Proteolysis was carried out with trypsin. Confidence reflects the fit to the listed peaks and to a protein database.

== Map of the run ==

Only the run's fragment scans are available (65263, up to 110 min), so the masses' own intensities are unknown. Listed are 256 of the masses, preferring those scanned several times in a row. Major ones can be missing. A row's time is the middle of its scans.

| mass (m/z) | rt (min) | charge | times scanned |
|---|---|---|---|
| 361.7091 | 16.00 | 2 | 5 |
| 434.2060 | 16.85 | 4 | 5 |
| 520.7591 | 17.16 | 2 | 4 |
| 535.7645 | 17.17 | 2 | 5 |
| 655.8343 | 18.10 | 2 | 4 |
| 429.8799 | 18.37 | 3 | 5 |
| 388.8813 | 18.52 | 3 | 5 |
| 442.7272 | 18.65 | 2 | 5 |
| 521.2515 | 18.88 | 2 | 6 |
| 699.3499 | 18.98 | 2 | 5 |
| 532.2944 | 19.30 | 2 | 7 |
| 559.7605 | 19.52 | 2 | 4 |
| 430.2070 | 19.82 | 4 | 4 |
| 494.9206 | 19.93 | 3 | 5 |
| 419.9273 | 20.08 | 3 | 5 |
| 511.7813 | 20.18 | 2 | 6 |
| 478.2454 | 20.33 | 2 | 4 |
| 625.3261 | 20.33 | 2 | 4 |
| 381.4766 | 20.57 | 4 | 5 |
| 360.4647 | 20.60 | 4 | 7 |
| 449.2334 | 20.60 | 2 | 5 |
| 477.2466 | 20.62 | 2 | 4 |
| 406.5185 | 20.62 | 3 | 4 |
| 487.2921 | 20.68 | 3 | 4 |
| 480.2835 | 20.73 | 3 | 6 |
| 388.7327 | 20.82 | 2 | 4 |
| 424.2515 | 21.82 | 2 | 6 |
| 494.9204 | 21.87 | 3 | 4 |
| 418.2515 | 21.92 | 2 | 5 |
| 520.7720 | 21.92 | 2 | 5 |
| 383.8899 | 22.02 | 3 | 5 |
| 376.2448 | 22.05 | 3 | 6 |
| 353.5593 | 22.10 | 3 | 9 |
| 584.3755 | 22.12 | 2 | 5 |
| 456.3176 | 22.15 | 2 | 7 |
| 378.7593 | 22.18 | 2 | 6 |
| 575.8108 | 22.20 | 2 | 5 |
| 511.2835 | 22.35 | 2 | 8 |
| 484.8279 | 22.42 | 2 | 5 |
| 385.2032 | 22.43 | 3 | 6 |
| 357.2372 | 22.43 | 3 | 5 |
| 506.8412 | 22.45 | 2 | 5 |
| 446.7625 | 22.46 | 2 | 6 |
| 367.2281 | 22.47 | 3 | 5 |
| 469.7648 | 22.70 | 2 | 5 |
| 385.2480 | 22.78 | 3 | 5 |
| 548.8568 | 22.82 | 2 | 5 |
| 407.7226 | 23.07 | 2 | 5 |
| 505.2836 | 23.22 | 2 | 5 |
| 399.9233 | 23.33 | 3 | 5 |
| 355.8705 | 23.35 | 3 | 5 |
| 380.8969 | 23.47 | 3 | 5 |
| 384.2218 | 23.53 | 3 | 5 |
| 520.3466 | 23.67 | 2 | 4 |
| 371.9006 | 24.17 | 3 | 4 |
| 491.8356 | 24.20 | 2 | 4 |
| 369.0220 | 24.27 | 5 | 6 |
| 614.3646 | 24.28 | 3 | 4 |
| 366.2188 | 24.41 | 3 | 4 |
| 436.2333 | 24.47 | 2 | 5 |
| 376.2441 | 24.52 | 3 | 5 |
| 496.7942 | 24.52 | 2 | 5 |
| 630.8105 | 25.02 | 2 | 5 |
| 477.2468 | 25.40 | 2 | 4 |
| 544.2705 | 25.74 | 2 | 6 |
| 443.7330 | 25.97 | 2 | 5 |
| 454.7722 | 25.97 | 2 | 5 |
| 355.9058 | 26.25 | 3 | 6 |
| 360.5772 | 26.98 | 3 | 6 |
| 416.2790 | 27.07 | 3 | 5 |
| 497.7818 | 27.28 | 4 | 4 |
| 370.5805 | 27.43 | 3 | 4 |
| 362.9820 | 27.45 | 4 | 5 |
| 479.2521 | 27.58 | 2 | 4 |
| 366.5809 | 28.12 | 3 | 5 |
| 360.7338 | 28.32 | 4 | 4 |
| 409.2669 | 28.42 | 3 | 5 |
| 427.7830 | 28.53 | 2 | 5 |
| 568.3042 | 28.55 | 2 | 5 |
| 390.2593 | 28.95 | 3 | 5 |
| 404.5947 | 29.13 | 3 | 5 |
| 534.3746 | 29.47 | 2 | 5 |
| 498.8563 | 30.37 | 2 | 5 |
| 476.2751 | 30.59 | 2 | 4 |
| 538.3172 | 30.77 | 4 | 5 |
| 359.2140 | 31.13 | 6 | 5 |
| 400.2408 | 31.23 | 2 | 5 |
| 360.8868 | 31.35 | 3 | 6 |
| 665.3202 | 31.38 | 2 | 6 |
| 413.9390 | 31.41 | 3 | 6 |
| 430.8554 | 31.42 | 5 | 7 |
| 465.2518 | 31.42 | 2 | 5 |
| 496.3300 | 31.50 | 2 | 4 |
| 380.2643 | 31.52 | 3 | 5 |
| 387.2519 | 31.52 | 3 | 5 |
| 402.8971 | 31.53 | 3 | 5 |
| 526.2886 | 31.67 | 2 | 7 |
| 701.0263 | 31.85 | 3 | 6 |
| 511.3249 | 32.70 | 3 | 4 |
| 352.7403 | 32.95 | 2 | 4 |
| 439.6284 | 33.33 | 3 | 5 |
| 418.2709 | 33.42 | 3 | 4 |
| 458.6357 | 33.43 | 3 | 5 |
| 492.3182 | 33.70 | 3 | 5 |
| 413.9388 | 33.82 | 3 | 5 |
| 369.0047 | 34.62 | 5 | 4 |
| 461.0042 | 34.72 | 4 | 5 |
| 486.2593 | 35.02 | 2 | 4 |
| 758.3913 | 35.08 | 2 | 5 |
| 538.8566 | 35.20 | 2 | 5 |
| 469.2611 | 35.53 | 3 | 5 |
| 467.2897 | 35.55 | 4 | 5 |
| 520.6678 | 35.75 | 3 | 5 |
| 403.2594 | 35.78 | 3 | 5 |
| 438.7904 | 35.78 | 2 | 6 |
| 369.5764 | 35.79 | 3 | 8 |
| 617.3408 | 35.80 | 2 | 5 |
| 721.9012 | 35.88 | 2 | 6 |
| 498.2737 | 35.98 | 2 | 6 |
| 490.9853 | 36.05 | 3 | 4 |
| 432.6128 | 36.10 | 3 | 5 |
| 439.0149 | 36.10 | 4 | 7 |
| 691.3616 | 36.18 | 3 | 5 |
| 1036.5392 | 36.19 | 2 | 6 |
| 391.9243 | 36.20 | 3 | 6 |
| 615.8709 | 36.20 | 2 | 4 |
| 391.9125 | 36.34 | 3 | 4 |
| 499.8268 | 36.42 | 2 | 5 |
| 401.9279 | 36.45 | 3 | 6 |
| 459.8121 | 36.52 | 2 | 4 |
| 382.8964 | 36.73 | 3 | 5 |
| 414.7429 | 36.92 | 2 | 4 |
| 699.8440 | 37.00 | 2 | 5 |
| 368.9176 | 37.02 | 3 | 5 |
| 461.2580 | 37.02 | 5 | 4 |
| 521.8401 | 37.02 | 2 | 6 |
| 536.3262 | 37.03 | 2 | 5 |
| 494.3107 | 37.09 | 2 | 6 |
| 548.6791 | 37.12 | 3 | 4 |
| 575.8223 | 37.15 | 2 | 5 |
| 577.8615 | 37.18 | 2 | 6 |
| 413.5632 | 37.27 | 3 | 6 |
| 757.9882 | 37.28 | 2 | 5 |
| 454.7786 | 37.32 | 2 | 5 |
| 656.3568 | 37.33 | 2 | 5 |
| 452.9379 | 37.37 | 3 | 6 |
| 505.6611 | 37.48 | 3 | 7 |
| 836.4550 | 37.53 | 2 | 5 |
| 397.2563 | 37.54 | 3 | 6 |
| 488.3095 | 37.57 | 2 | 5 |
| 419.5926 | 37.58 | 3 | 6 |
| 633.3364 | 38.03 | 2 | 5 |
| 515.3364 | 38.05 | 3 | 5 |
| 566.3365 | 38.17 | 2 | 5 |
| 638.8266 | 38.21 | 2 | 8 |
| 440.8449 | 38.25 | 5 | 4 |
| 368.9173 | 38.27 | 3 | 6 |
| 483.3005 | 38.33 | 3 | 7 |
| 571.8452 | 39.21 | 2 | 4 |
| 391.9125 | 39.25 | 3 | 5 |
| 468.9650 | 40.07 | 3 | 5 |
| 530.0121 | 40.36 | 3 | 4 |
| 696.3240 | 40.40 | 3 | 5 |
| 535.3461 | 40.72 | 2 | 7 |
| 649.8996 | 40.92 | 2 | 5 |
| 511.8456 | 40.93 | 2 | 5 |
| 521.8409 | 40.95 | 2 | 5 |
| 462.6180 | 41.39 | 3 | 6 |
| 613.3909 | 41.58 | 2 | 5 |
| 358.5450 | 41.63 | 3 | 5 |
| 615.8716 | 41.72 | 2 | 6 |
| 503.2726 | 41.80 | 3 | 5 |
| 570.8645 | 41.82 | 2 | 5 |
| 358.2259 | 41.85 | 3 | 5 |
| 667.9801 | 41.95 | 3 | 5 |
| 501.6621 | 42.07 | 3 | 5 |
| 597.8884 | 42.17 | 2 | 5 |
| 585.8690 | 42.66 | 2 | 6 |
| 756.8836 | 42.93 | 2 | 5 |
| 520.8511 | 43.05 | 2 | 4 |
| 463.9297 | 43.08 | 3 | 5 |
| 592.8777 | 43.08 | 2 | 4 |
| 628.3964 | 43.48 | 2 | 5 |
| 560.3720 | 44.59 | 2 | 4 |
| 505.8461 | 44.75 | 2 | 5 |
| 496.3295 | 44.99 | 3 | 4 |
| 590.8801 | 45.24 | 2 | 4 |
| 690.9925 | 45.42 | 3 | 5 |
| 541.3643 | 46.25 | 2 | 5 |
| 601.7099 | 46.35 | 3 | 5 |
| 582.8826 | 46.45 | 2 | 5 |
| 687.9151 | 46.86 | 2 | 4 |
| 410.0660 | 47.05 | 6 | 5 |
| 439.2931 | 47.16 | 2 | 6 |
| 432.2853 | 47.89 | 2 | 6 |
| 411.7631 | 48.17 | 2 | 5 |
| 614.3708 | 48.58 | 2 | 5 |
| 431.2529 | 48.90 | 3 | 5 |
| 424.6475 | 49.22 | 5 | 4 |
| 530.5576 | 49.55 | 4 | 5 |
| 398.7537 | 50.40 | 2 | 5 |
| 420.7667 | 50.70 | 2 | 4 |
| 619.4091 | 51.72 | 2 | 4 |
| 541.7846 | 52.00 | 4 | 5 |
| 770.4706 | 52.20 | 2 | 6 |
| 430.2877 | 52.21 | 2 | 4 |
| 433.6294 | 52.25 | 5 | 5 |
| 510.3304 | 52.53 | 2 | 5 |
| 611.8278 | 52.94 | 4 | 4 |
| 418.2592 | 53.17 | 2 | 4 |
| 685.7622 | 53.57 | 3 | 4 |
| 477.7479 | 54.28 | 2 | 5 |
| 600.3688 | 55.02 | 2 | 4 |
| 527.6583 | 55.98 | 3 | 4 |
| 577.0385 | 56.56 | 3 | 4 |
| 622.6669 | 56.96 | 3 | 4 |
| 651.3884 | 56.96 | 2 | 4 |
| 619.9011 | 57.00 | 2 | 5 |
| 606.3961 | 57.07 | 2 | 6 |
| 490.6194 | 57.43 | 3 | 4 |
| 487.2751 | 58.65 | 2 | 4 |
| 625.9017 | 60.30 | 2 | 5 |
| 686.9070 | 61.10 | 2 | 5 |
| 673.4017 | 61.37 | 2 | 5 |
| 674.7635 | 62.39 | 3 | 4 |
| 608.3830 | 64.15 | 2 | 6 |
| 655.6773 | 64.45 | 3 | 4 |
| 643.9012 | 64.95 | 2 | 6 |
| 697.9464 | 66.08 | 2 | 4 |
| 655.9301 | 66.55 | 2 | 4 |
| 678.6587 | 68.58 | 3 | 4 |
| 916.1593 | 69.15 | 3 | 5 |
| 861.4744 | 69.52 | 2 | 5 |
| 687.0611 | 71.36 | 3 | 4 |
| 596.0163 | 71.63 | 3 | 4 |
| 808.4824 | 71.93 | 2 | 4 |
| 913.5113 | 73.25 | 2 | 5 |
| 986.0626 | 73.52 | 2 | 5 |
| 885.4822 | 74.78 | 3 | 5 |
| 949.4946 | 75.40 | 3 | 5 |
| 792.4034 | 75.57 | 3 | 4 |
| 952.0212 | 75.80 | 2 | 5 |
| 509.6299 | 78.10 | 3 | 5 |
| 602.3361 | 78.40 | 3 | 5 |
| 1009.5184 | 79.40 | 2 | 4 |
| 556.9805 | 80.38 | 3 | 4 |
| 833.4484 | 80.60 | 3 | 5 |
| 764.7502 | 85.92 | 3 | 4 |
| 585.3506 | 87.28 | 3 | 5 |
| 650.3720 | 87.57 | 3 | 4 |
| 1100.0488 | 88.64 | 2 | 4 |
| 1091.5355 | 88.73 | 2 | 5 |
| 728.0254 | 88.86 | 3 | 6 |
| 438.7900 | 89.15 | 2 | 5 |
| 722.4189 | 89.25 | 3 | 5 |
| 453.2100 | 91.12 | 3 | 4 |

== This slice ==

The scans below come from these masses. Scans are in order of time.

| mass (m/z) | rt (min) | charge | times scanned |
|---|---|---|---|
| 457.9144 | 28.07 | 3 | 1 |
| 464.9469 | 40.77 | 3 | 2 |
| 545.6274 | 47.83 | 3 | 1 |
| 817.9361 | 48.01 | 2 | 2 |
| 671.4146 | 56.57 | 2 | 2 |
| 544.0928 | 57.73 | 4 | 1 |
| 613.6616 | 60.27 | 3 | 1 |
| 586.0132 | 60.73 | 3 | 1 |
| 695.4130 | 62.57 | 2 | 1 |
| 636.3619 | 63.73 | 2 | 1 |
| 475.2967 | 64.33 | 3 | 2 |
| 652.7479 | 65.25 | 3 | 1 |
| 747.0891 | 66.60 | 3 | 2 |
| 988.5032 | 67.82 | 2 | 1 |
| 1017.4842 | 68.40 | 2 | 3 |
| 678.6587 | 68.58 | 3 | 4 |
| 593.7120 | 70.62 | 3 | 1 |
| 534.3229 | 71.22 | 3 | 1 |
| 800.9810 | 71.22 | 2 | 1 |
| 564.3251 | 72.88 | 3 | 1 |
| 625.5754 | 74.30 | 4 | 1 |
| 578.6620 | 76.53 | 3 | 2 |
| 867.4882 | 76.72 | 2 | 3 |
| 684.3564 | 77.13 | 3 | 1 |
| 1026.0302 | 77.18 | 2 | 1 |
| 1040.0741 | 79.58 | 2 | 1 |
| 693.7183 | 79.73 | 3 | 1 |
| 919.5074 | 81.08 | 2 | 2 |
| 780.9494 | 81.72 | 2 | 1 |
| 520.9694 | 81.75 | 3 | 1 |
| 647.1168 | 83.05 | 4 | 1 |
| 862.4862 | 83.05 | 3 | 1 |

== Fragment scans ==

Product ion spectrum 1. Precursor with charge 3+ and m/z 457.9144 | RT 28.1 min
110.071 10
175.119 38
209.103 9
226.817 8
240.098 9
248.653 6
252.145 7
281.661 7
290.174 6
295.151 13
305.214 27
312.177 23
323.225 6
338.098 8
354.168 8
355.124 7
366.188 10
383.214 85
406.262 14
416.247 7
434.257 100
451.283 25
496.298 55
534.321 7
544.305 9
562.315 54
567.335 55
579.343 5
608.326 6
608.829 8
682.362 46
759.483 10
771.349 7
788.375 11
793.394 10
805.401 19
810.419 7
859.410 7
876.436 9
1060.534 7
Peptide: [+304.2071]-EQQDALAHR (99%)
Ions assigned: 434.257 -> b1 | 383.214 -> y3 | 496.298 -> y4 | 567.335 -> y5 | 562.315 -> b2 | 682.362 -> y6 | 175.119 -> y1 | 305.214 -> whole tag | 312.177 -> y2 | 805.401 -> b4 | 406.262 -> a1 | 295.151 -> y2-17 | 788.375 -> b4-17 | 366.188 -> y3-17 | 110.071 -> imm. H | 793.394 -> y7-17 | 209.103 -> internal AH | 544.305 -> b2-18 | 876.436 -> b5 | 810.419 -> y7 | 534.321 -> a2 | 859.410 -> b5-17 | 248.653 -> y4^2

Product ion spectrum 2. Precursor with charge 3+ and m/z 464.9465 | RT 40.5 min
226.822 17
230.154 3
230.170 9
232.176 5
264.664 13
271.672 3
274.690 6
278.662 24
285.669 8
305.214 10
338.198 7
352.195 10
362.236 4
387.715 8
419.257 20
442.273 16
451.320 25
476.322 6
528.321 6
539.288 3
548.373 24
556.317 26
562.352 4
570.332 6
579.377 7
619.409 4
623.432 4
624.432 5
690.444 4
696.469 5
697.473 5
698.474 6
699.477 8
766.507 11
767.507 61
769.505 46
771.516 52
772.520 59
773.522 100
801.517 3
Peptide: [+304.2071]-NHFAAPK[+304.2071] (99%)
Ions assigned: 556.317 -> b2 | 451.320 -> y1 | 548.373 -> y2 | 278.662 -> b2^2 | 419.257 -> b1 | 352.195 -> b3^2 | 305.214 -> whole tag | 387.715 -> b4^2 | 274.690 -> y2^2 | 528.321 -> a2 | 690.444 -> y4 | 619.409 -> y3 | 539.288 -> b2-17

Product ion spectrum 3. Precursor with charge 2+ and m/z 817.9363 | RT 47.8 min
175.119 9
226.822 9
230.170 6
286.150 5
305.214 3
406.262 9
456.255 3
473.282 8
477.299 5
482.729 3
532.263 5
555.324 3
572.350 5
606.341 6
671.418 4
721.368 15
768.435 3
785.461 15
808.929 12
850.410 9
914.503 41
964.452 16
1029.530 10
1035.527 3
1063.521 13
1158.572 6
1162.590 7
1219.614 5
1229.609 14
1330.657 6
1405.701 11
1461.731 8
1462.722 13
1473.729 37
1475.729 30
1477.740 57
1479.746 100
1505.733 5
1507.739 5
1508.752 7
Peptide: [+304.2071]-TAEDENVVGLQR (99%)
Ions assigned: 914.503 -> y8 | 964.452 -> b6 | 721.368 -> b4 | 785.461 -> y7 | 1229.609 -> y11 | 1063.521 -> b7 | 808.929 -> p-18^2 | 1029.530 -> y9 | 406.262 -> b1 | 175.119 -> y1 | 850.410 -> b5 | 473.282 -> y4 | 1162.590 -> b8 | 1158.572 -> y10 | 606.341 -> b3 | 286.150 -> y2-17 | 572.350 -> y5 | 1219.614 -> b9 | 477.299 -> b2 | 671.418 -> y6 | 1035.527 -> a7 | 456.255 -> y4-17 | 305.214 -> whole tag | 555.324 -> y5-17 | 768.435 -> y7-17

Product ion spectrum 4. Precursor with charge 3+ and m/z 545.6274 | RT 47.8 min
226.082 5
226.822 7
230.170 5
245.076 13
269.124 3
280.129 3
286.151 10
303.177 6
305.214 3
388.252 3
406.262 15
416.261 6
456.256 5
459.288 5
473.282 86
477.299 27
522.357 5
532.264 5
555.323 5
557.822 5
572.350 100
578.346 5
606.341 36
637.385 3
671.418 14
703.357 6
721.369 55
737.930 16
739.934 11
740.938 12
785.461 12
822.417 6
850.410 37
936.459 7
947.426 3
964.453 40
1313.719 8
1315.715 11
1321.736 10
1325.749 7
Same neutral mass as scan 3, in a different charge state and at about the same time. The peaks in common include scan 3's b3, b4, b5, b6, y4, y5, y6 and y7.
Peptide: [+304.2071]-TAEDENVVGLQR (99%)
Ions assigned: 572.350 -> y5 | 473.282 -> y4 | 721.369 -> b4 | 964.453 -> b6 | 850.410 -> b5 | 606.341 -> b3 | 477.299 -> b2 | 406.262 -> b1 | 671.418 -> y6 | 245.076 -> internal ED | 785.461 -> y7 | 286.151 -> y2-17 | 936.459 -> a6 | 703.357 -> b4-18 | 822.417 -> a5 | 416.261 -> y3 | 303.177 -> y2 | 555.323 -> y5-17 | 578.346 -> a3 | 456.256 -> y4-17 | 459.288 -> b2-18 | 305.214 -> whole tag | 947.426 -> b6-17

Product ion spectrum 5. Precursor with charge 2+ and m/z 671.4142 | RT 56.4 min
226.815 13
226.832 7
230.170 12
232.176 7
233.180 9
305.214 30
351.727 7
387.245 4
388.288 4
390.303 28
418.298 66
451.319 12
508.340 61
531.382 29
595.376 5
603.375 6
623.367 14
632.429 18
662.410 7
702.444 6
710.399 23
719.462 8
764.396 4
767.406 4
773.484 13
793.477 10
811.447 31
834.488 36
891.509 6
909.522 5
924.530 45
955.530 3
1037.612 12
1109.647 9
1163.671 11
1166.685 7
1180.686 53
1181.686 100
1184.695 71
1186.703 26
Peptide: [+304.2071]-ILTSDGK[+304.2071] (99%)
Ions assigned: 418.298 -> b1 | 508.340 -> y2 | 924.530 -> y6 | 834.488 -> b5 | 811.447 -> y5 | 305.214 -> whole tag | 531.382 -> b2 | 390.303 -> a1 | 710.399 -> y4 | 632.429 -> b3 | 623.367 -> y3 | 451.319 -> y1 | 719.462 -> b4 | 662.410 -> p-18^2 | 891.509 -> b6

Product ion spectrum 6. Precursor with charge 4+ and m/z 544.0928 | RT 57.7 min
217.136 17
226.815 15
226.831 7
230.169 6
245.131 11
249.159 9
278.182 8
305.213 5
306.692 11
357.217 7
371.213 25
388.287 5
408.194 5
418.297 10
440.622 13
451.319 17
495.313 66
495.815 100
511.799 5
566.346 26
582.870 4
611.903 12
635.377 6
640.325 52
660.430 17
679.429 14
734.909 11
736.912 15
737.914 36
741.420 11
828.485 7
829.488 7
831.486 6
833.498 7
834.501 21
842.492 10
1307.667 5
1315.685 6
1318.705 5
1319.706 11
Peptide: [+304.2071]-IHGEIPPK[+304.2071]LEK[+304.2071] (99%)
Ions assigned: 371.213 -> b4^2 | 660.430 -> y6^2 | 451.319 -> y1 | 440.622 -> y6^3 | 611.903 -> y5^2 | 741.420 -> b4 | 306.692 -> b3^2 | 418.297 -> b1 | 278.182 -> b2^2 | 305.213 -> whole tag

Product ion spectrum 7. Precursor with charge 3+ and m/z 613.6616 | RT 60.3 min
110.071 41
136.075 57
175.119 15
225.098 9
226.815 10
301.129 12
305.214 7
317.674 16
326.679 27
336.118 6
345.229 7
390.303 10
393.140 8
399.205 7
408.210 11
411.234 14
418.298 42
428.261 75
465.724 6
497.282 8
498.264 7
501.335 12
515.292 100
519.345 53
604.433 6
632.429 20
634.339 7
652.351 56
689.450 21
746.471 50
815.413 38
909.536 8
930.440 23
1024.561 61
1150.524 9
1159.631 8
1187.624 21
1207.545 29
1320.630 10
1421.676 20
Peptide: [+304.2071]-ITLGGYDYHSPGVR (99%)
Ions assigned: 515.292 -> y5 | 428.261 -> y4 | 1024.561 -> b7 | 136.075 -> imm. Y | 652.351 -> y6 | 519.345 -> b2 | 746.471 -> b5 | 418.298 -> b1 | 110.071 -> imm. H | 815.413 -> y7 | 1207.545 -> y11 | 326.679 -> y6^2 | 930.440 -> y8 | 1187.624 -> b8 | 689.450 -> b4 | 1421.676 -> y13 | 632.429 -> b3 | 317.674 -> y6-18^2 | 175.119 -> y1 | 411.234 -> y4-17 | 301.129 -> internal YH | 501.335 -> b2-18 | 408.210 -> y7^2 | 1320.630 -> y12 | 390.303 -> a1 | 225.098 -> internal HS | 1150.524 -> y10 | 497.282 -> y5-18 | 393.140 -> internal GGYD | 1159.631 -> a8 | 909.536 -> b6 | 399.205 -> y7-18^2 | 498.264 -> y5-17 | 634.339 -> y6-18 | 305.214 -> whole tag | 336.118 -> internal GYD | 465.724 -> y8^2 | 604.433 -> a3

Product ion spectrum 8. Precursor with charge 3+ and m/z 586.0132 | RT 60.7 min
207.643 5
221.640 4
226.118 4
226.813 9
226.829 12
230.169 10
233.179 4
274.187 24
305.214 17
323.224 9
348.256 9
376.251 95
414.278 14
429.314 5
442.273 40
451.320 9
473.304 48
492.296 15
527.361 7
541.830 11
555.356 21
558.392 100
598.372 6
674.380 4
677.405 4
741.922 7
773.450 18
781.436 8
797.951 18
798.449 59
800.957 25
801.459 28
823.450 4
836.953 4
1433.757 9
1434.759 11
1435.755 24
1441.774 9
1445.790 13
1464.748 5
Peptide: [+304.2071]-MK[+304.2071]DVLGTEVR (90%)
Ions assigned: 274.187 -> y2 | 773.450 -> y7 | 305.214 -> whole tag | 492.296 -> b3^2 | 541.830 -> b4^2 | 741.922 -> b8^2 | 598.372 -> b5^2 | 677.405 -> b7^2 | 674.380 -> y6

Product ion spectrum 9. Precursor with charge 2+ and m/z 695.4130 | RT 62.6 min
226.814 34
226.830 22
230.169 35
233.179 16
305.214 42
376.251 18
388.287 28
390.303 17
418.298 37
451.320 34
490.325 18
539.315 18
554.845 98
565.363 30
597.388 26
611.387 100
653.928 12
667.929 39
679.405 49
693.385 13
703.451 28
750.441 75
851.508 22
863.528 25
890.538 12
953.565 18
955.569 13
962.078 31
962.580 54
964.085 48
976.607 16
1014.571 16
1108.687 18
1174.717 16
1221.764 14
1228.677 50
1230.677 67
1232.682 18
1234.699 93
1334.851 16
Peptide: [+304.2071]-AYPGLVNVPR (90%)
Ions assigned: 305.214 -> whole tag | 851.508 -> y8 | 539.315 -> b2 | 376.251 -> b1 | 1014.571 -> y9 | 693.385 -> b4
Another precursor seems to contribute: [+304.2071]-IK[+304.2071]EELIANNK[+304.2071], 3+, precursor 695.43. Ions: 451.320 -> y1 | 565.363 -> y2 | 679.405 -> y3 | 750.441 -> y4 | 863.528 -> y5 | 976.607 -> y6 | 1108.687 -> b4 | 1221.764 -> b5 | 1234.699 -> y8 | 1334.851 -> b6

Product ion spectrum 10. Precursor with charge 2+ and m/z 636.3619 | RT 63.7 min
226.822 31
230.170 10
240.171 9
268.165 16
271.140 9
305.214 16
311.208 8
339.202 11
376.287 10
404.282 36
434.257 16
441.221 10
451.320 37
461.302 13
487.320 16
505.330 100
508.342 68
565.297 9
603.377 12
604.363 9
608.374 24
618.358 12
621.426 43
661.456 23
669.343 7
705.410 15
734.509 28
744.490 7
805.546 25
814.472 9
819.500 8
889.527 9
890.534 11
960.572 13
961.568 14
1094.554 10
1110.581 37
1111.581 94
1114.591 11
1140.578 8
Peptide: [+304.2071]-ANLPNPWR (90%)
Ions assigned: 305.214 -> whole tag | 603.377 -> b3 | 441.221 -> y3-17 | 814.472 -> b5 | 669.343 -> y5
Another precursor seems to contribute: [+304.2071]-LADTIAAHM[+15.9949]PLK[+304.2071], 3+, precursor 635.71. Ions: 451.320 -> y1 | 604.363 -> b3 | 661.456 -> y3 | 705.410 -> b4 | 889.527 -> b6 | 960.572 -> b7

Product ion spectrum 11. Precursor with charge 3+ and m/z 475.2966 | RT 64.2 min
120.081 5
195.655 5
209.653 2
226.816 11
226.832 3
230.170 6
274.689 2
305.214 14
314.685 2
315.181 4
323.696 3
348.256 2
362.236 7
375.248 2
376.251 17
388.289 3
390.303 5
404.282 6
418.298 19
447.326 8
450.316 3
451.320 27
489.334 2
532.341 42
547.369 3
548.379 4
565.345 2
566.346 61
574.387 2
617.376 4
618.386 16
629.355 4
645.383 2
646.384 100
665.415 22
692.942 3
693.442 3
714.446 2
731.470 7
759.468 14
Peptide: [+304.2071]-LNNLVDK[+304.2071] (99%)
Ions assigned: 646.384 -> b3 | 566.346 -> y2 | 532.341 -> b2 | 451.320 -> y1 | 665.415 -> y3 | 418.298 -> b1 | 618.386 -> a3 | 759.468 -> b4 | 305.214 -> whole tag | 731.470 -> a4 | 390.303 -> a1 | 629.355 -> b3-17

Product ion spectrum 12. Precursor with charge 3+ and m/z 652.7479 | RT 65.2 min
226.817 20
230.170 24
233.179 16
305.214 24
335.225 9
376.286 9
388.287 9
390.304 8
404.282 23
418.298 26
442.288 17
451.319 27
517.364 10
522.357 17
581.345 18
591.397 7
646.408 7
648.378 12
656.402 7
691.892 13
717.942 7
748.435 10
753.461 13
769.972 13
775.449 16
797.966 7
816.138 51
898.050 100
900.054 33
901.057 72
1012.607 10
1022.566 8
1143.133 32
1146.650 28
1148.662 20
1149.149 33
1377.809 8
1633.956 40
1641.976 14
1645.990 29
Peptide: [+304.2071]-IVEELNK[+304.2071]AK[+304.2071] (99%)
Ions assigned: 451.319 -> y1 | 418.298 -> b1 | 305.214 -> whole tag | 522.357 -> y2 | 775.449 -> b4 | 769.972 -> y8^2 | 753.461 -> b8^2 | 517.364 -> b2 | 390.304 -> a1 | 717.942 -> b7^2 | 591.397 -> y5^2 | 646.408 -> b3

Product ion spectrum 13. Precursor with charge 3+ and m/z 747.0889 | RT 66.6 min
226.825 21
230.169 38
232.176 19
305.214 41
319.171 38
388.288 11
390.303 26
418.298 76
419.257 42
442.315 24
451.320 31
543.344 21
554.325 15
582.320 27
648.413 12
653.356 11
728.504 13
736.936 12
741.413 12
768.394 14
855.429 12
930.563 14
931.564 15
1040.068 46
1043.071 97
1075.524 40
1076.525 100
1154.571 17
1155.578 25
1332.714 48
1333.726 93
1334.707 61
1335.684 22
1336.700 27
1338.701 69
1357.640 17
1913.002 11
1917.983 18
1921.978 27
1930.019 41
Peptide: [+304.2071]-NYWSALDSDK[+304.2071]K[+304.2071] (99%)
Ions assigned: 419.257 -> b1 | 305.214 -> whole tag | 451.320 -> y1 | 582.320 -> b2 | 442.315 -> y2^2 | 543.344 -> y4^2 | 1154.571 -> b7 | 554.325 -> a2 | 768.394 -> b3 | 741.413 -> p-17^3 | 855.429 -> b4

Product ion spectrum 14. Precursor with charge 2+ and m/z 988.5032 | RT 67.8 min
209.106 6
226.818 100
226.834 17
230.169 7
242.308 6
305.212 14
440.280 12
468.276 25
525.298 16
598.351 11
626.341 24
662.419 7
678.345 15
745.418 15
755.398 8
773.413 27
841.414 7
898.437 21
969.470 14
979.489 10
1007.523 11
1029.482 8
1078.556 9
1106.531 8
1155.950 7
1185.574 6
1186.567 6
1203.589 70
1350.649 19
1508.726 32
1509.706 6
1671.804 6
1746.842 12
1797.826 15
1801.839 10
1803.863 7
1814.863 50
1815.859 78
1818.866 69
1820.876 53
Peptide: [+304.2071]-YGTFPHAGYGLGFER (99%)
Ions assigned: 1203.589 -> y11 | 1508.726 -> y14 | 773.413 -> b4 | 468.276 -> b1 | 626.341 -> b3 | 898.437 -> y8 | 1350.649 -> y12 | 525.298 -> b2 | 678.345 -> y6 | 745.418 -> a4 | 969.470 -> y9 | 305.212 -> whole tag | 440.280 -> a1 | 1007.523 -> b6 | 598.351 -> a3 | 979.489 -> p-18^2 | 1078.556 -> b7 | 755.398 -> b4-18 | 1106.531 -> y10 | 841.414 -> y7 | 1186.567 -> y11-17 | 1185.574 -> y11-18

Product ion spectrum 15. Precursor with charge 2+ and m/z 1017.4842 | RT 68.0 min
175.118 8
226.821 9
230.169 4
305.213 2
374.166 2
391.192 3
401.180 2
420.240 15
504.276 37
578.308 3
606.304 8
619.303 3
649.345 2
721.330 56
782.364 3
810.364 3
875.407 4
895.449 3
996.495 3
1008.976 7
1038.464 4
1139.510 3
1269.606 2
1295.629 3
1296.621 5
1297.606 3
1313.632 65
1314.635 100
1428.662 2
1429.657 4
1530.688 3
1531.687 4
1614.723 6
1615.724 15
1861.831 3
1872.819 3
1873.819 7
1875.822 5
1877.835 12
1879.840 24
Peptide: [+304.2071]-DGEDPGYTLYDLSER (99%)
Ions assigned: 1314.635 -> y11 M+1 | 1313.632 -> y11 | 721.330 -> b4 | 504.276 -> y4 | 420.240 -> b1 | 175.118 -> y1 | 606.304 -> b3 | 1008.976 -> p-17^2 | 1614.723 -> y14 | 1531.687 -> b11 M+1 | 875.407 -> b6 | 1038.464 -> b7 | 895.449 -> y7 | 391.192 -> y3 | 1530.688 -> b11 | 996.495 -> y8 | 578.308 -> a3 | 1139.510 -> b8 | 1295.629 -> y11-18 | 782.364 -> y6 | 619.303 -> y5 | 374.166 -> y3-17 | 305.213 -> whole tag | 1428.662 -> y12

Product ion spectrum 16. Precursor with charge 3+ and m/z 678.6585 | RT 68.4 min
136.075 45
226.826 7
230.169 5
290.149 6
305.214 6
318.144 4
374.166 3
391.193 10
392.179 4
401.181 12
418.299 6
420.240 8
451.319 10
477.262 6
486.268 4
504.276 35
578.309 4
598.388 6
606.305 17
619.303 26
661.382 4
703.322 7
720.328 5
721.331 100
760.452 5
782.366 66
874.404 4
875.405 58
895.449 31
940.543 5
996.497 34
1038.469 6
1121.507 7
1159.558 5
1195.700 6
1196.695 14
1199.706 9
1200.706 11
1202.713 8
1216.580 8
Same neutral mass as scan 15, at another charge and at about the same time. The peaks in common include scan 15's b6, b7, y3, y4, y5, y6, y7 and y8.
Peptide: [+304.2071]-DGEDPGYTLYDLSER (99%)
Ions assigned: 721.331 -> b4 | 782.366 -> y6 | 875.405 -> b6 | 136.075 -> imm. Y | 504.276 -> y4 | 996.497 -> y8 | 895.449 -> y7 | 619.303 -> y5 | 606.305 -> b3 | 391.193 -> y3 | 1216.580 -> y10 | 420.240 -> b1 | 1121.507 -> b8-18 | 703.322 -> b4-18 | 305.214 -> whole tag | 1038.469 -> b7 | 477.262 -> b2 | 1159.558 -> y9 | 486.268 -> y4-18 | 392.179 -> internal LYD | 578.309 -> a3 | 318.144 -> internal PGY | 374.166 -> y3-17

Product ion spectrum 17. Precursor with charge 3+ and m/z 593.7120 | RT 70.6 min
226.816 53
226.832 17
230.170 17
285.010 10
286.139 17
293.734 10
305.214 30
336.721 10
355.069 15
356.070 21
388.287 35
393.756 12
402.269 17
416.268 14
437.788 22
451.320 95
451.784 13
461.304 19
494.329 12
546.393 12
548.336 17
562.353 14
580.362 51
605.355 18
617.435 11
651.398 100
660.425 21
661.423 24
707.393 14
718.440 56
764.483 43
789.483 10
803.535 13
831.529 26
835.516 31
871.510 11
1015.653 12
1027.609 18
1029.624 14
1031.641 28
Peptide: LK[+304.2071]DGLLAIAEK[+304.2071] (99%)
Ions assigned: 651.398 -> y3 | 451.320 -> y1 | 718.440 -> b4 | 580.362 -> y2 | 764.483 -> y4 | 835.516 -> y5 | 305.214 -> whole tag | 831.529 -> b5 | 661.423 -> b3 | 605.355 -> internal K[+304.2071]DG | 286.139 -> internal DGL | 548.336 -> internal K[+304.2071]D | 416.268 -> b5^2 | 562.353 -> y2-18 | 803.535 -> a5 | 546.393 -> b2 | 1015.653 -> b7

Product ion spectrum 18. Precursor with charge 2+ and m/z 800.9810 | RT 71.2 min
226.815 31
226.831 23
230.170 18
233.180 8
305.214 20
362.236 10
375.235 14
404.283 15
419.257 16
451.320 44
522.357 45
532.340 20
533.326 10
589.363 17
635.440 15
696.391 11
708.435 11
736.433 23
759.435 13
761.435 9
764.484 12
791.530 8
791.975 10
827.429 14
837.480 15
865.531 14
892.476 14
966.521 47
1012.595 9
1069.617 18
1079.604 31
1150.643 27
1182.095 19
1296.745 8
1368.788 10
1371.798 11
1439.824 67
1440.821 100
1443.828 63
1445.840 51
Peptide: [+304.2071]-GGLGFTEIAK[+304.2071] (99%)
Ions assigned: 966.521 -> b7 | 522.357 -> y2 | 451.320 -> y1 | 1079.604 -> b8 | 1150.643 -> b9 | 736.433 -> b5 | 532.340 -> b3 | 305.214 -> whole tag | 1069.617 -> y7 | 589.363 -> b4 | 419.257 -> b2 | 837.480 -> b6 | 635.440 -> y3 | 865.531 -> y5 | 764.484 -> y4 | 708.435 -> a5 | 791.975 -> p-18^2 | 362.236 -> b1 | 1012.595 -> y6

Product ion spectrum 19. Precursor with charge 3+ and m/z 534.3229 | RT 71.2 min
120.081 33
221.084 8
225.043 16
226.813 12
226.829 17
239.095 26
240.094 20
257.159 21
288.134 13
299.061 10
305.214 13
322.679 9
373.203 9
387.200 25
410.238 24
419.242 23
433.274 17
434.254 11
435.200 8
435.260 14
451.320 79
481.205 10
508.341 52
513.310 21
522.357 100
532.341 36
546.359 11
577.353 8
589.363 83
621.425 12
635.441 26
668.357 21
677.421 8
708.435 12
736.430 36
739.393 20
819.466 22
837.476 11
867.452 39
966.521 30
Same neutral mass as scan 18, at another charge and at about the same time. The peaks in common include scan 18's b3, b4, b5, b6, b7, y1, y2 and y3.
Peptide: [+304.2071]-GGLGFTEIAK[+304.2071] (99%)
Ions assigned: 522.357 -> y2 | 589.363 -> b4 | 451.320 -> y1 | 532.341 -> b3 | 736.430 -> b5 | 120.081 -> imm. F | 966.521 -> b7 | 635.441 -> y3 | 819.466 -> b6-18 | 433.274 -> y5^2 | 305.214 -> whole tag | 708.435 -> a5 | 837.476 -> b6

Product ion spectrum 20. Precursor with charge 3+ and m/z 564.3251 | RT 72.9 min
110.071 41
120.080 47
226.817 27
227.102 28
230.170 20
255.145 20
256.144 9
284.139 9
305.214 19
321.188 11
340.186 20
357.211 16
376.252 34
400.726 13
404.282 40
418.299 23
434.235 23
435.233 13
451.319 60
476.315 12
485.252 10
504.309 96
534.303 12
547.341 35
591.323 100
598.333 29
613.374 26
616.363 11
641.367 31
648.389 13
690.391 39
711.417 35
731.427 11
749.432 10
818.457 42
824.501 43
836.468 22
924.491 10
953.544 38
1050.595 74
Peptide: [+304.2071]-AQHPEILLFYR (99%)
Ions assigned: 504.309 -> b2 | 1050.595 -> y8 | 120.080 -> imm. F | 824.501 -> y6 | 110.071 -> imm. H | 953.544 -> y7 | 711.417 -> y5 | 376.252 -> b1 | 641.367 -> b3 | 598.333 -> y4 | 227.102 -> internal PE | 613.374 -> a3 | 434.235 -> b5^2 | 340.186 -> internal PEI | 305.214 -> whole tag | 476.315 -> a2 | 321.188 -> b3^2 | 485.252 -> y3

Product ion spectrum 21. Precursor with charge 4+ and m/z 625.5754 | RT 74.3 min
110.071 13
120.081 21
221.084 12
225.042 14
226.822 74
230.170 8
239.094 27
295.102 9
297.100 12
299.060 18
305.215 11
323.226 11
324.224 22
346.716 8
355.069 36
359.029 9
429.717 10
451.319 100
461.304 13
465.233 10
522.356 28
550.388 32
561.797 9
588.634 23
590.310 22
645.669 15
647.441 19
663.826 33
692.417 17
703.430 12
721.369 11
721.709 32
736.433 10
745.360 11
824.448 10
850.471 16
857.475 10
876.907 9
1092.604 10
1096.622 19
Peptide: [+304.2071]-LEFYHQGM[+15.9949]YFDTPVK[+304.2071] (99%)
Ions assigned: 451.319 -> y1 | 663.826 -> b8^2 | 550.388 -> y2 | 590.310 -> b7^2 | 324.224 -> y3^2 | 120.081 -> imm. F | 647.441 -> y3 | 110.071 -> imm. H | 305.215 -> whole tag | 745.360 -> b9^2 | 857.475 -> b4 | 561.797 -> b6^2

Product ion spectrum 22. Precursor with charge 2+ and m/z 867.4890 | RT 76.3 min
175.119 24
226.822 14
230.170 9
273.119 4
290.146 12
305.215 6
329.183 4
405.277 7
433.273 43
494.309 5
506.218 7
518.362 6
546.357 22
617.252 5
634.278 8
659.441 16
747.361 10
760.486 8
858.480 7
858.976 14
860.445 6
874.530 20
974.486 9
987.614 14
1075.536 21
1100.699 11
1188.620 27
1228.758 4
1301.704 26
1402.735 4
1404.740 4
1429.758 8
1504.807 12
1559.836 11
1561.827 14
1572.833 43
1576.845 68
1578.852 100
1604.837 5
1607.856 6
Peptide: [+304.2071]-QILTNIIQSEDR (99%)
Ions assigned: 433.273 -> b1 | 1188.620 -> y10 | 1301.704 -> y11 | 175.119 -> y1 | 546.357 -> b2 | 1075.536 -> y9 | 874.530 -> b5 | 659.441 -> b3 | 858.976 -> p-17^2 | 987.614 -> b6 | 290.146 -> y2 | 1100.699 -> b7 | 747.361 -> y6 | 974.486 -> y8 | 760.486 -> b4 | 634.278 -> y5 | 405.277 -> a1 | 506.218 -> y4 | 858.480 -> p-18^2 | 860.445 -> y7 | 518.362 -> a2 | 305.215 -> whole tag | 617.252 -> y5-17 | 273.119 -> y2-17 | 1228.758 -> b8 | 329.183 -> internal LTN

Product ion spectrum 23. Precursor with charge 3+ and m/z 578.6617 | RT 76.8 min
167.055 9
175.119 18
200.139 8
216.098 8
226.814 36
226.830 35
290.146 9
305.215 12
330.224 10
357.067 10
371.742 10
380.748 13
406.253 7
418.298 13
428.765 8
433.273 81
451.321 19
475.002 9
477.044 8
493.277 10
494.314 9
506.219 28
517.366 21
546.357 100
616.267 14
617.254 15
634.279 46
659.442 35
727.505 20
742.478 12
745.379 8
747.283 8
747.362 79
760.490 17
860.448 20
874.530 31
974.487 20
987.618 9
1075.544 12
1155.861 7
Same neutral mass as scan 22, in a different charge state. The peaks in common include scan 22's y1, y2, y4, y5, y6, y7, y8 and y9.
Peptide: [+304.2071]-QILTNIIQSEDR (99%)
Ions assigned: 546.357 -> b2 | 433.273 -> b1 | 747.362 -> y6 | 634.279 -> y5 | 659.442 -> b3 | 874.530 -> b5 | 506.219 -> y4 | 860.448 -> y7 | 974.487 -> y8 | 175.119 -> y1 | 760.490 -> b4 | 617.254 -> y5-17 | 616.267 -> y5-18 | 305.215 -> whole tag | 742.478 -> b4-18 | 1075.544 -> y9 | 290.146 -> y2 | 987.618 -> b6 | 216.098 -> internal TN

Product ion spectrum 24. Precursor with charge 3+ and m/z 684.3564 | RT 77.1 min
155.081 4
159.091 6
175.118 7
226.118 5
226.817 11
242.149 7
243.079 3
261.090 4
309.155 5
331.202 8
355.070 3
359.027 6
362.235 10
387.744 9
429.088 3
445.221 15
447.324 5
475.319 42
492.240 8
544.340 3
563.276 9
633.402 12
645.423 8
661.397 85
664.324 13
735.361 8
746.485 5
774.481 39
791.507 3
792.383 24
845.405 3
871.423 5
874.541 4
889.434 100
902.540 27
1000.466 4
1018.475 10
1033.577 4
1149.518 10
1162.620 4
Peptide: [+304.2071]-GLWLQMEPGATASTER (99%)
Ions assigned: 889.434 -> y9 | 661.397 -> b3 | 475.319 -> b2 | 774.481 -> b4 | 902.540 -> b5 | 792.383 -> y8 | 445.221 -> y9^2 | 664.324 -> y6 | 633.402 -> a3 | 362.235 -> b1 | 1018.475 -> y10 | 1149.518 -> y11 | 563.276 -> y5 | 735.361 -> y7 | 492.240 -> y4 | 242.149 -> internal LQ | 175.118 -> y1 | 159.091 -> imm. W | 871.423 -> y9-18 | 226.118 -> internal PGA | 447.324 -> a2 | 746.485 -> a4 | 155.081 -> internal PG | 1000.466 -> y10-18 | 1162.620 -> b7 | 1033.577 -> b6 | 874.541 -> a5 | 261.090 -> internal ME | 243.079 -> internal ME-18

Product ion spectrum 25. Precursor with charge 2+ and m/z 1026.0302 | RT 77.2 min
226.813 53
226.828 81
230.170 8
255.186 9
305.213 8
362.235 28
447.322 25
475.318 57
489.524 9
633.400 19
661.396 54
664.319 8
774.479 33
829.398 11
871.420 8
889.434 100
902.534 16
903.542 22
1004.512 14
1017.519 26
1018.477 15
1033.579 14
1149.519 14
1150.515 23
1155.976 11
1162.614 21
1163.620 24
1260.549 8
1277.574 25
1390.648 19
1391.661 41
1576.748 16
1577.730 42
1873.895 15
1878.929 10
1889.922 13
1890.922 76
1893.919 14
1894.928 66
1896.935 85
Same neutral mass as scan 24, at another charge and at about the same time. The peaks in common include scan 24's b4, b5, b6, b7, y6, y9, y10 and y11.
Peptide: [+304.2071]-GLWLQMEPGATASTER (99%)
Ions assigned: 889.434 -> y9 | 475.318 -> b2 | 661.396 -> b3 | 774.479 -> b4 | 362.235 -> b1 | 1017.519 -> p-17^2 | 1277.574 -> y12 | 447.322 -> a2 | 1163.620 -> b7 M+1 | 1162.614 -> b7 | 633.400 -> a3 | 1390.648 -> y13 | 902.534 -> b5 | 1576.748 -> y14 | 1018.477 -> y10 | 1149.519 -> y11 | 1033.579 -> b6 | 1260.549 -> y12-17 | 664.319 -> y6 | 871.420 -> y9-18 | 305.213 -> whole tag

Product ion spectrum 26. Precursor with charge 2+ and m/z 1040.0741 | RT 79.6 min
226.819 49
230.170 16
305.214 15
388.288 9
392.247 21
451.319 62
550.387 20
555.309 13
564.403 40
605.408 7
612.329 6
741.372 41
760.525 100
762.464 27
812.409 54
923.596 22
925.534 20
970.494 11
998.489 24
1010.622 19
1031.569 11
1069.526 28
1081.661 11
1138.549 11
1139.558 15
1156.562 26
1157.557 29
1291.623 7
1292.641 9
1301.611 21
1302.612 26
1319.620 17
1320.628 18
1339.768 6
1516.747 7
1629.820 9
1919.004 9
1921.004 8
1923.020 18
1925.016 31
Peptide: [+304.2071]-SYGEAWASYPVLK[+304.2071] (99%)
Ions assigned: 760.525 -> y4 | 451.319 -> y1 | 812.409 -> b5 | 741.372 -> b4 | 564.403 -> y2 | 1157.557 -> b8 M+1 | 1069.526 -> b7 | 1302.612 -> b9-18 M+1 | 1156.562 -> b8 | 998.489 -> b6 | 923.596 -> y5 | 1301.611 -> b9-18 | 392.247 -> b1 | 1010.622 -> y6 | 1320.628 -> b9 M+1 | 1319.620 -> b9 | 305.214 -> whole tag | 1139.558 -> b8-18 M+1 | 555.309 -> b2 | 970.494 -> a6 | 1081.661 -> y7 | 1031.569 -> p-17^2 | 1138.549 -> b8-18 | 1291.623 -> a9 | 612.329 -> b3

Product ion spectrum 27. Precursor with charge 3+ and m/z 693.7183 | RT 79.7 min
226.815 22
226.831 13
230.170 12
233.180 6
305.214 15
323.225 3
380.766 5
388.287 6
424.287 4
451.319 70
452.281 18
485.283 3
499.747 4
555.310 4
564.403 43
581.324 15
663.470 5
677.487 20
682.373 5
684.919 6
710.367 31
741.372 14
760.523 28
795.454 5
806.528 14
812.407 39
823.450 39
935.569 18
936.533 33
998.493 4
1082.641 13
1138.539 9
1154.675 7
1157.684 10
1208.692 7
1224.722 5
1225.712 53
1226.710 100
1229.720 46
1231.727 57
The same neutral mass as scan 26, at another charge and at about the same time. Recurring here: that scan's b2, b4, b5, b6, y1, y2 and y4.
Peptide: [+304.2071]-SYGEAWASYPVLK[+304.2071] (99%)
Ions assigned: 451.319 -> y1 | 564.403 -> y2 | 812.407 -> b5 | 760.523 -> y4 | 305.214 -> whole tag | 741.372 -> b4 | 1138.539 -> b8-18 | 663.470 -> y3 | 380.766 -> y4^2 | 998.493 -> b6 | 555.310 -> b2

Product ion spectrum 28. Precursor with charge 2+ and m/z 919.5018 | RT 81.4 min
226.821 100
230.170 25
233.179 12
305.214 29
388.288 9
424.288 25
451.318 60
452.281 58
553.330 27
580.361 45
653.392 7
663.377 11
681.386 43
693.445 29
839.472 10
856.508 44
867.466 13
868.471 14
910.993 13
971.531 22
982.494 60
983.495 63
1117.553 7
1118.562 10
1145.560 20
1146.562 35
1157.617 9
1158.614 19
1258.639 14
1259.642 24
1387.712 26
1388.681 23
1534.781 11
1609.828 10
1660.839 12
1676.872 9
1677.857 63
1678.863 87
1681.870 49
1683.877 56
Peptide: [+304.2071]-FTQWDYLEK[+304.2071] (99%)
Ions assigned: 983.495 -> b5 M+1 | 982.494 -> b5 | 451.318 -> y1 | 452.281 -> b1 | 580.361 -> y2 | 856.508 -> y4 | 681.386 -> b3 | 305.214 -> whole tag | 693.445 -> y3 | 553.330 -> b2 | 424.288 -> a1 | 971.531 -> y5 | 1145.560 -> b6 | 868.471 -> b4 M+1 | 1258.639 -> b7 | 867.466 -> b4 | 910.993 -> p-17^2 | 663.377 -> b3-18 | 839.472 -> a4 | 1157.617 -> y6 | 653.392 -> a3

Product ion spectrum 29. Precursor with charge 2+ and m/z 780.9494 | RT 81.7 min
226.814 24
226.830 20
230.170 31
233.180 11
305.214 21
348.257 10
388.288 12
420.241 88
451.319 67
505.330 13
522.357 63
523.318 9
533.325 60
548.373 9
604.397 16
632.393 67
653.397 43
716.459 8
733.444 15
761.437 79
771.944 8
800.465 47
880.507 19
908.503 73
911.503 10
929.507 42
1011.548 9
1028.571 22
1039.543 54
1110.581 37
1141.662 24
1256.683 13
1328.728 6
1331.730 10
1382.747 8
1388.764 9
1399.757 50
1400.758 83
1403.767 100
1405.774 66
Peptide: [+304.2071]-DLVEFMAK[+304.2071] (99%)
Ions assigned: 420.241 -> b1 | 761.437 -> b4 | 908.503 -> b5 | 451.319 -> y1 | 632.393 -> b3 | 522.357 -> y2 | 533.325 -> b2 | 1039.543 -> b6 | 800.465 -> y4 | 653.397 -> y3 | 929.507 -> y5 | 1110.581 -> b7 | 1141.662 -> y7 | 1028.571 -> y6 | 305.214 -> whole tag | 880.507 -> a5 | 604.397 -> a3 | 733.444 -> a4 | 505.330 -> a2 | 911.503 -> y5-18 | 1011.548 -> y6-17 | 771.944 -> p-18^2

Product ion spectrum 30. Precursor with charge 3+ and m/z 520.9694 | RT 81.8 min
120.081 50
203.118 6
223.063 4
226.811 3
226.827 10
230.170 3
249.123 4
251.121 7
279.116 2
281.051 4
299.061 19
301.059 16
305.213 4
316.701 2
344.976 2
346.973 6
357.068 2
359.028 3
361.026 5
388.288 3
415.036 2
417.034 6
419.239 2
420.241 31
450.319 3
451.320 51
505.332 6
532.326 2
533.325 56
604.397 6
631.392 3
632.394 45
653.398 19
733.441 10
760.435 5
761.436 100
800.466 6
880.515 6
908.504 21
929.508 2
The same neutral mass as scan 29, in a different charge state and at about the same time. Shared peaks include scan 29's b2, b3, b4, b5, y1, y3, y4 and y5.
Peptide: [+304.2071]-DLVEFMAK[+304.2071] (99%)
Ions assigned: 761.436 -> b4 | 533.325 -> b2 | 451.320 -> y1 | 120.081 -> imm. F | 632.394 -> b3 | 420.241 -> b1 | 908.504 -> b5 | 653.398 -> y3 | 733.441 -> a4 | 251.121 -> internal FM-28 | 800.466 -> y4 | 880.515 -> a5 | 505.332 -> a2 | 604.397 -> a3 | 305.213 -> whole tag | 279.116 -> internal FM | 929.508 -> y5

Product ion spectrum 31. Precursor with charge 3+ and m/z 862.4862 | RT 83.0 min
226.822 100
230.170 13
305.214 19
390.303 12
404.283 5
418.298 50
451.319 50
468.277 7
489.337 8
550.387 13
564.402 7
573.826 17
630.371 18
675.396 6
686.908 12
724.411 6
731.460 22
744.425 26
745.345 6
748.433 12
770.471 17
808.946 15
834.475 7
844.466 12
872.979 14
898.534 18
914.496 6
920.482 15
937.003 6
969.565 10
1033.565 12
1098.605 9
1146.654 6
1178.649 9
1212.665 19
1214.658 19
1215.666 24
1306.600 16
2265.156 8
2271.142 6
Peptide: [+304.2071]-YMK[+304.2071]DLLDEAGAGYVK[+304.2071] (99%)
Ions assigned: 451.319 -> y1 | 744.425 -> b7^2 | 305.214 -> whole tag | 898.534 -> y6 | 630.371 -> b5^2 | 770.471 -> y4 | 573.826 -> b4^2 | 808.946 -> b8^2 | 872.979 -> b10^2 | 550.387 -> y2 | 844.466 -> b9^2 | 686.908 -> b6^2 | 969.565 -> y7 | 1098.605 -> y8 | 468.277 -> b1 | 1146.654 -> b4 | 937.003 -> b12^2

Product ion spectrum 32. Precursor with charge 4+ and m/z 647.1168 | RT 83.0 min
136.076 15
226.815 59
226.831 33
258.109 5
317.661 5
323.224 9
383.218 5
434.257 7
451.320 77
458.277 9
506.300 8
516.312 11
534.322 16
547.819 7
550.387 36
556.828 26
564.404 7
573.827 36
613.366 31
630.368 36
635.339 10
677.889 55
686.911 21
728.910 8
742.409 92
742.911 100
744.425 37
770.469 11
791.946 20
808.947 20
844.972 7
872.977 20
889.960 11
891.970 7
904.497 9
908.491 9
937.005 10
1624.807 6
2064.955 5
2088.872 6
The same neutral mass as scan 31, at another charge and at about the same time. The peaks in common include that scan's b6^2, b7^2, b8^2, b10^2, b12^2, y1, y2 and y4.
Peptide: [+304.2071]-YMK[+304.2071]DLLDEAGAGYVK[+304.2071] (99%)
Ions assigned: 451.320 -> y1 | 744.425 -> b7^2 | 573.827 -> b4^2 | 550.387 -> y2 | 630.368 -> b5^2 | 686.911 -> b6^2 | 872.977 -> b10^2 | 808.947 -> b8^2 | 136.076 -> imm. Y | 516.312 -> b3^2 | 770.469 -> y4 | 937.005 -> b12^2 | 908.491 -> b11^2 | 258.109 -> internal EAG

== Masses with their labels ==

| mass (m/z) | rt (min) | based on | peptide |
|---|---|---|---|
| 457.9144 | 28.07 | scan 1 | [+304.2071]-EQQDALAHR |
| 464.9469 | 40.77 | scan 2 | [+304.2071]-NHFAAPK[+304.2071] |
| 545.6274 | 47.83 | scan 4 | [+304.2071]-TAEDENVVGLQR |
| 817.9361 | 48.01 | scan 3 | [+304.2071]-TAEDENVVGLQR |
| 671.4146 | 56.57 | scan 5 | [+304.2071]-ILTSDGK[+304.2071] |
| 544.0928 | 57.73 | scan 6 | [+304.2071]-IHGEIPPK[+304.2071]LEK[+304.2071] |
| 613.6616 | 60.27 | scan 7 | [+304.2071]-ITLGGYDYHSPGVR |
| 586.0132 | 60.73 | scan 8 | [+304.2071]-MK[+304.2071]DVLGTEVR |
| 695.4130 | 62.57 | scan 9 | [+304.2071]-AYPGLVNVPR |
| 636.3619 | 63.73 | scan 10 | [+304.2071]-ANLPNPWR |
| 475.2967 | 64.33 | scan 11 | [+304.2071]-LNNLVDK[+304.2071] |
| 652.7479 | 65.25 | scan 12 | [+304.2071]-IVEELNK[+304.2071]AK[+304.2071] |
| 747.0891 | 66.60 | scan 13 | [+304.2071]-NYWSALDSDK[+304.2071]K[+304.2071] |
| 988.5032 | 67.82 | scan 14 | [+304.2071]-YGTFPHAGYGLGFER |
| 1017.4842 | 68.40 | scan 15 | [+304.2071]-DGEDPGYTLYDLSER |
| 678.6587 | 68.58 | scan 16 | [+304.2071]-DGEDPGYTLYDLSER |
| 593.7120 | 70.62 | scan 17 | LK[+304.2071]DGLLAIAEK[+304.2071] |
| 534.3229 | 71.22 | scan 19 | [+304.2071]-GGLGFTEIAK[+304.2071] |
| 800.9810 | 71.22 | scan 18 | [+304.2071]-GGLGFTEIAK[+304.2071] |
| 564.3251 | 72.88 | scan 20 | [+304.2071]-AQHPEILLFYR |
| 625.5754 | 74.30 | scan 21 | [+304.2071]-LEFYHQGM[+15.9949]YFDTPVK[+304.2071] |
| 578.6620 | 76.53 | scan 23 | [+304.2071]-QILTNIIQSEDR |
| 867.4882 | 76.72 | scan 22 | [+304.2071]-QILTNIIQSEDR |
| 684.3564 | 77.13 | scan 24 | [+304.2071]-GLWLQMEPGATASTER |
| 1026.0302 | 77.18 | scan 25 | [+304.2071]-GLWLQMEPGATASTER |
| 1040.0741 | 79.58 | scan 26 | [+304.2071]-SYGEAWASYPVLK[+304.2071] |
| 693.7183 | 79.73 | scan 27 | [+304.2071]-SYGEAWASYPVLK[+304.2071] |
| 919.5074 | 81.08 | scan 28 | [+304.2071]-FTQWDYLEK[+304.2071] |
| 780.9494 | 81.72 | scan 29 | [+304.2071]-DLVEFMAK[+304.2071] |
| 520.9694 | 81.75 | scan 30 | [+304.2071]-DLVEFMAK[+304.2071] |
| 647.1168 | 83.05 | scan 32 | [+304.2071]-YMK[+304.2071]DLLDEAGAGYVK[+304.2071] |
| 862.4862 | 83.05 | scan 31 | [+304.2071]-YMK[+304.2071]DLLDEAGAGYVK[+304.2071] |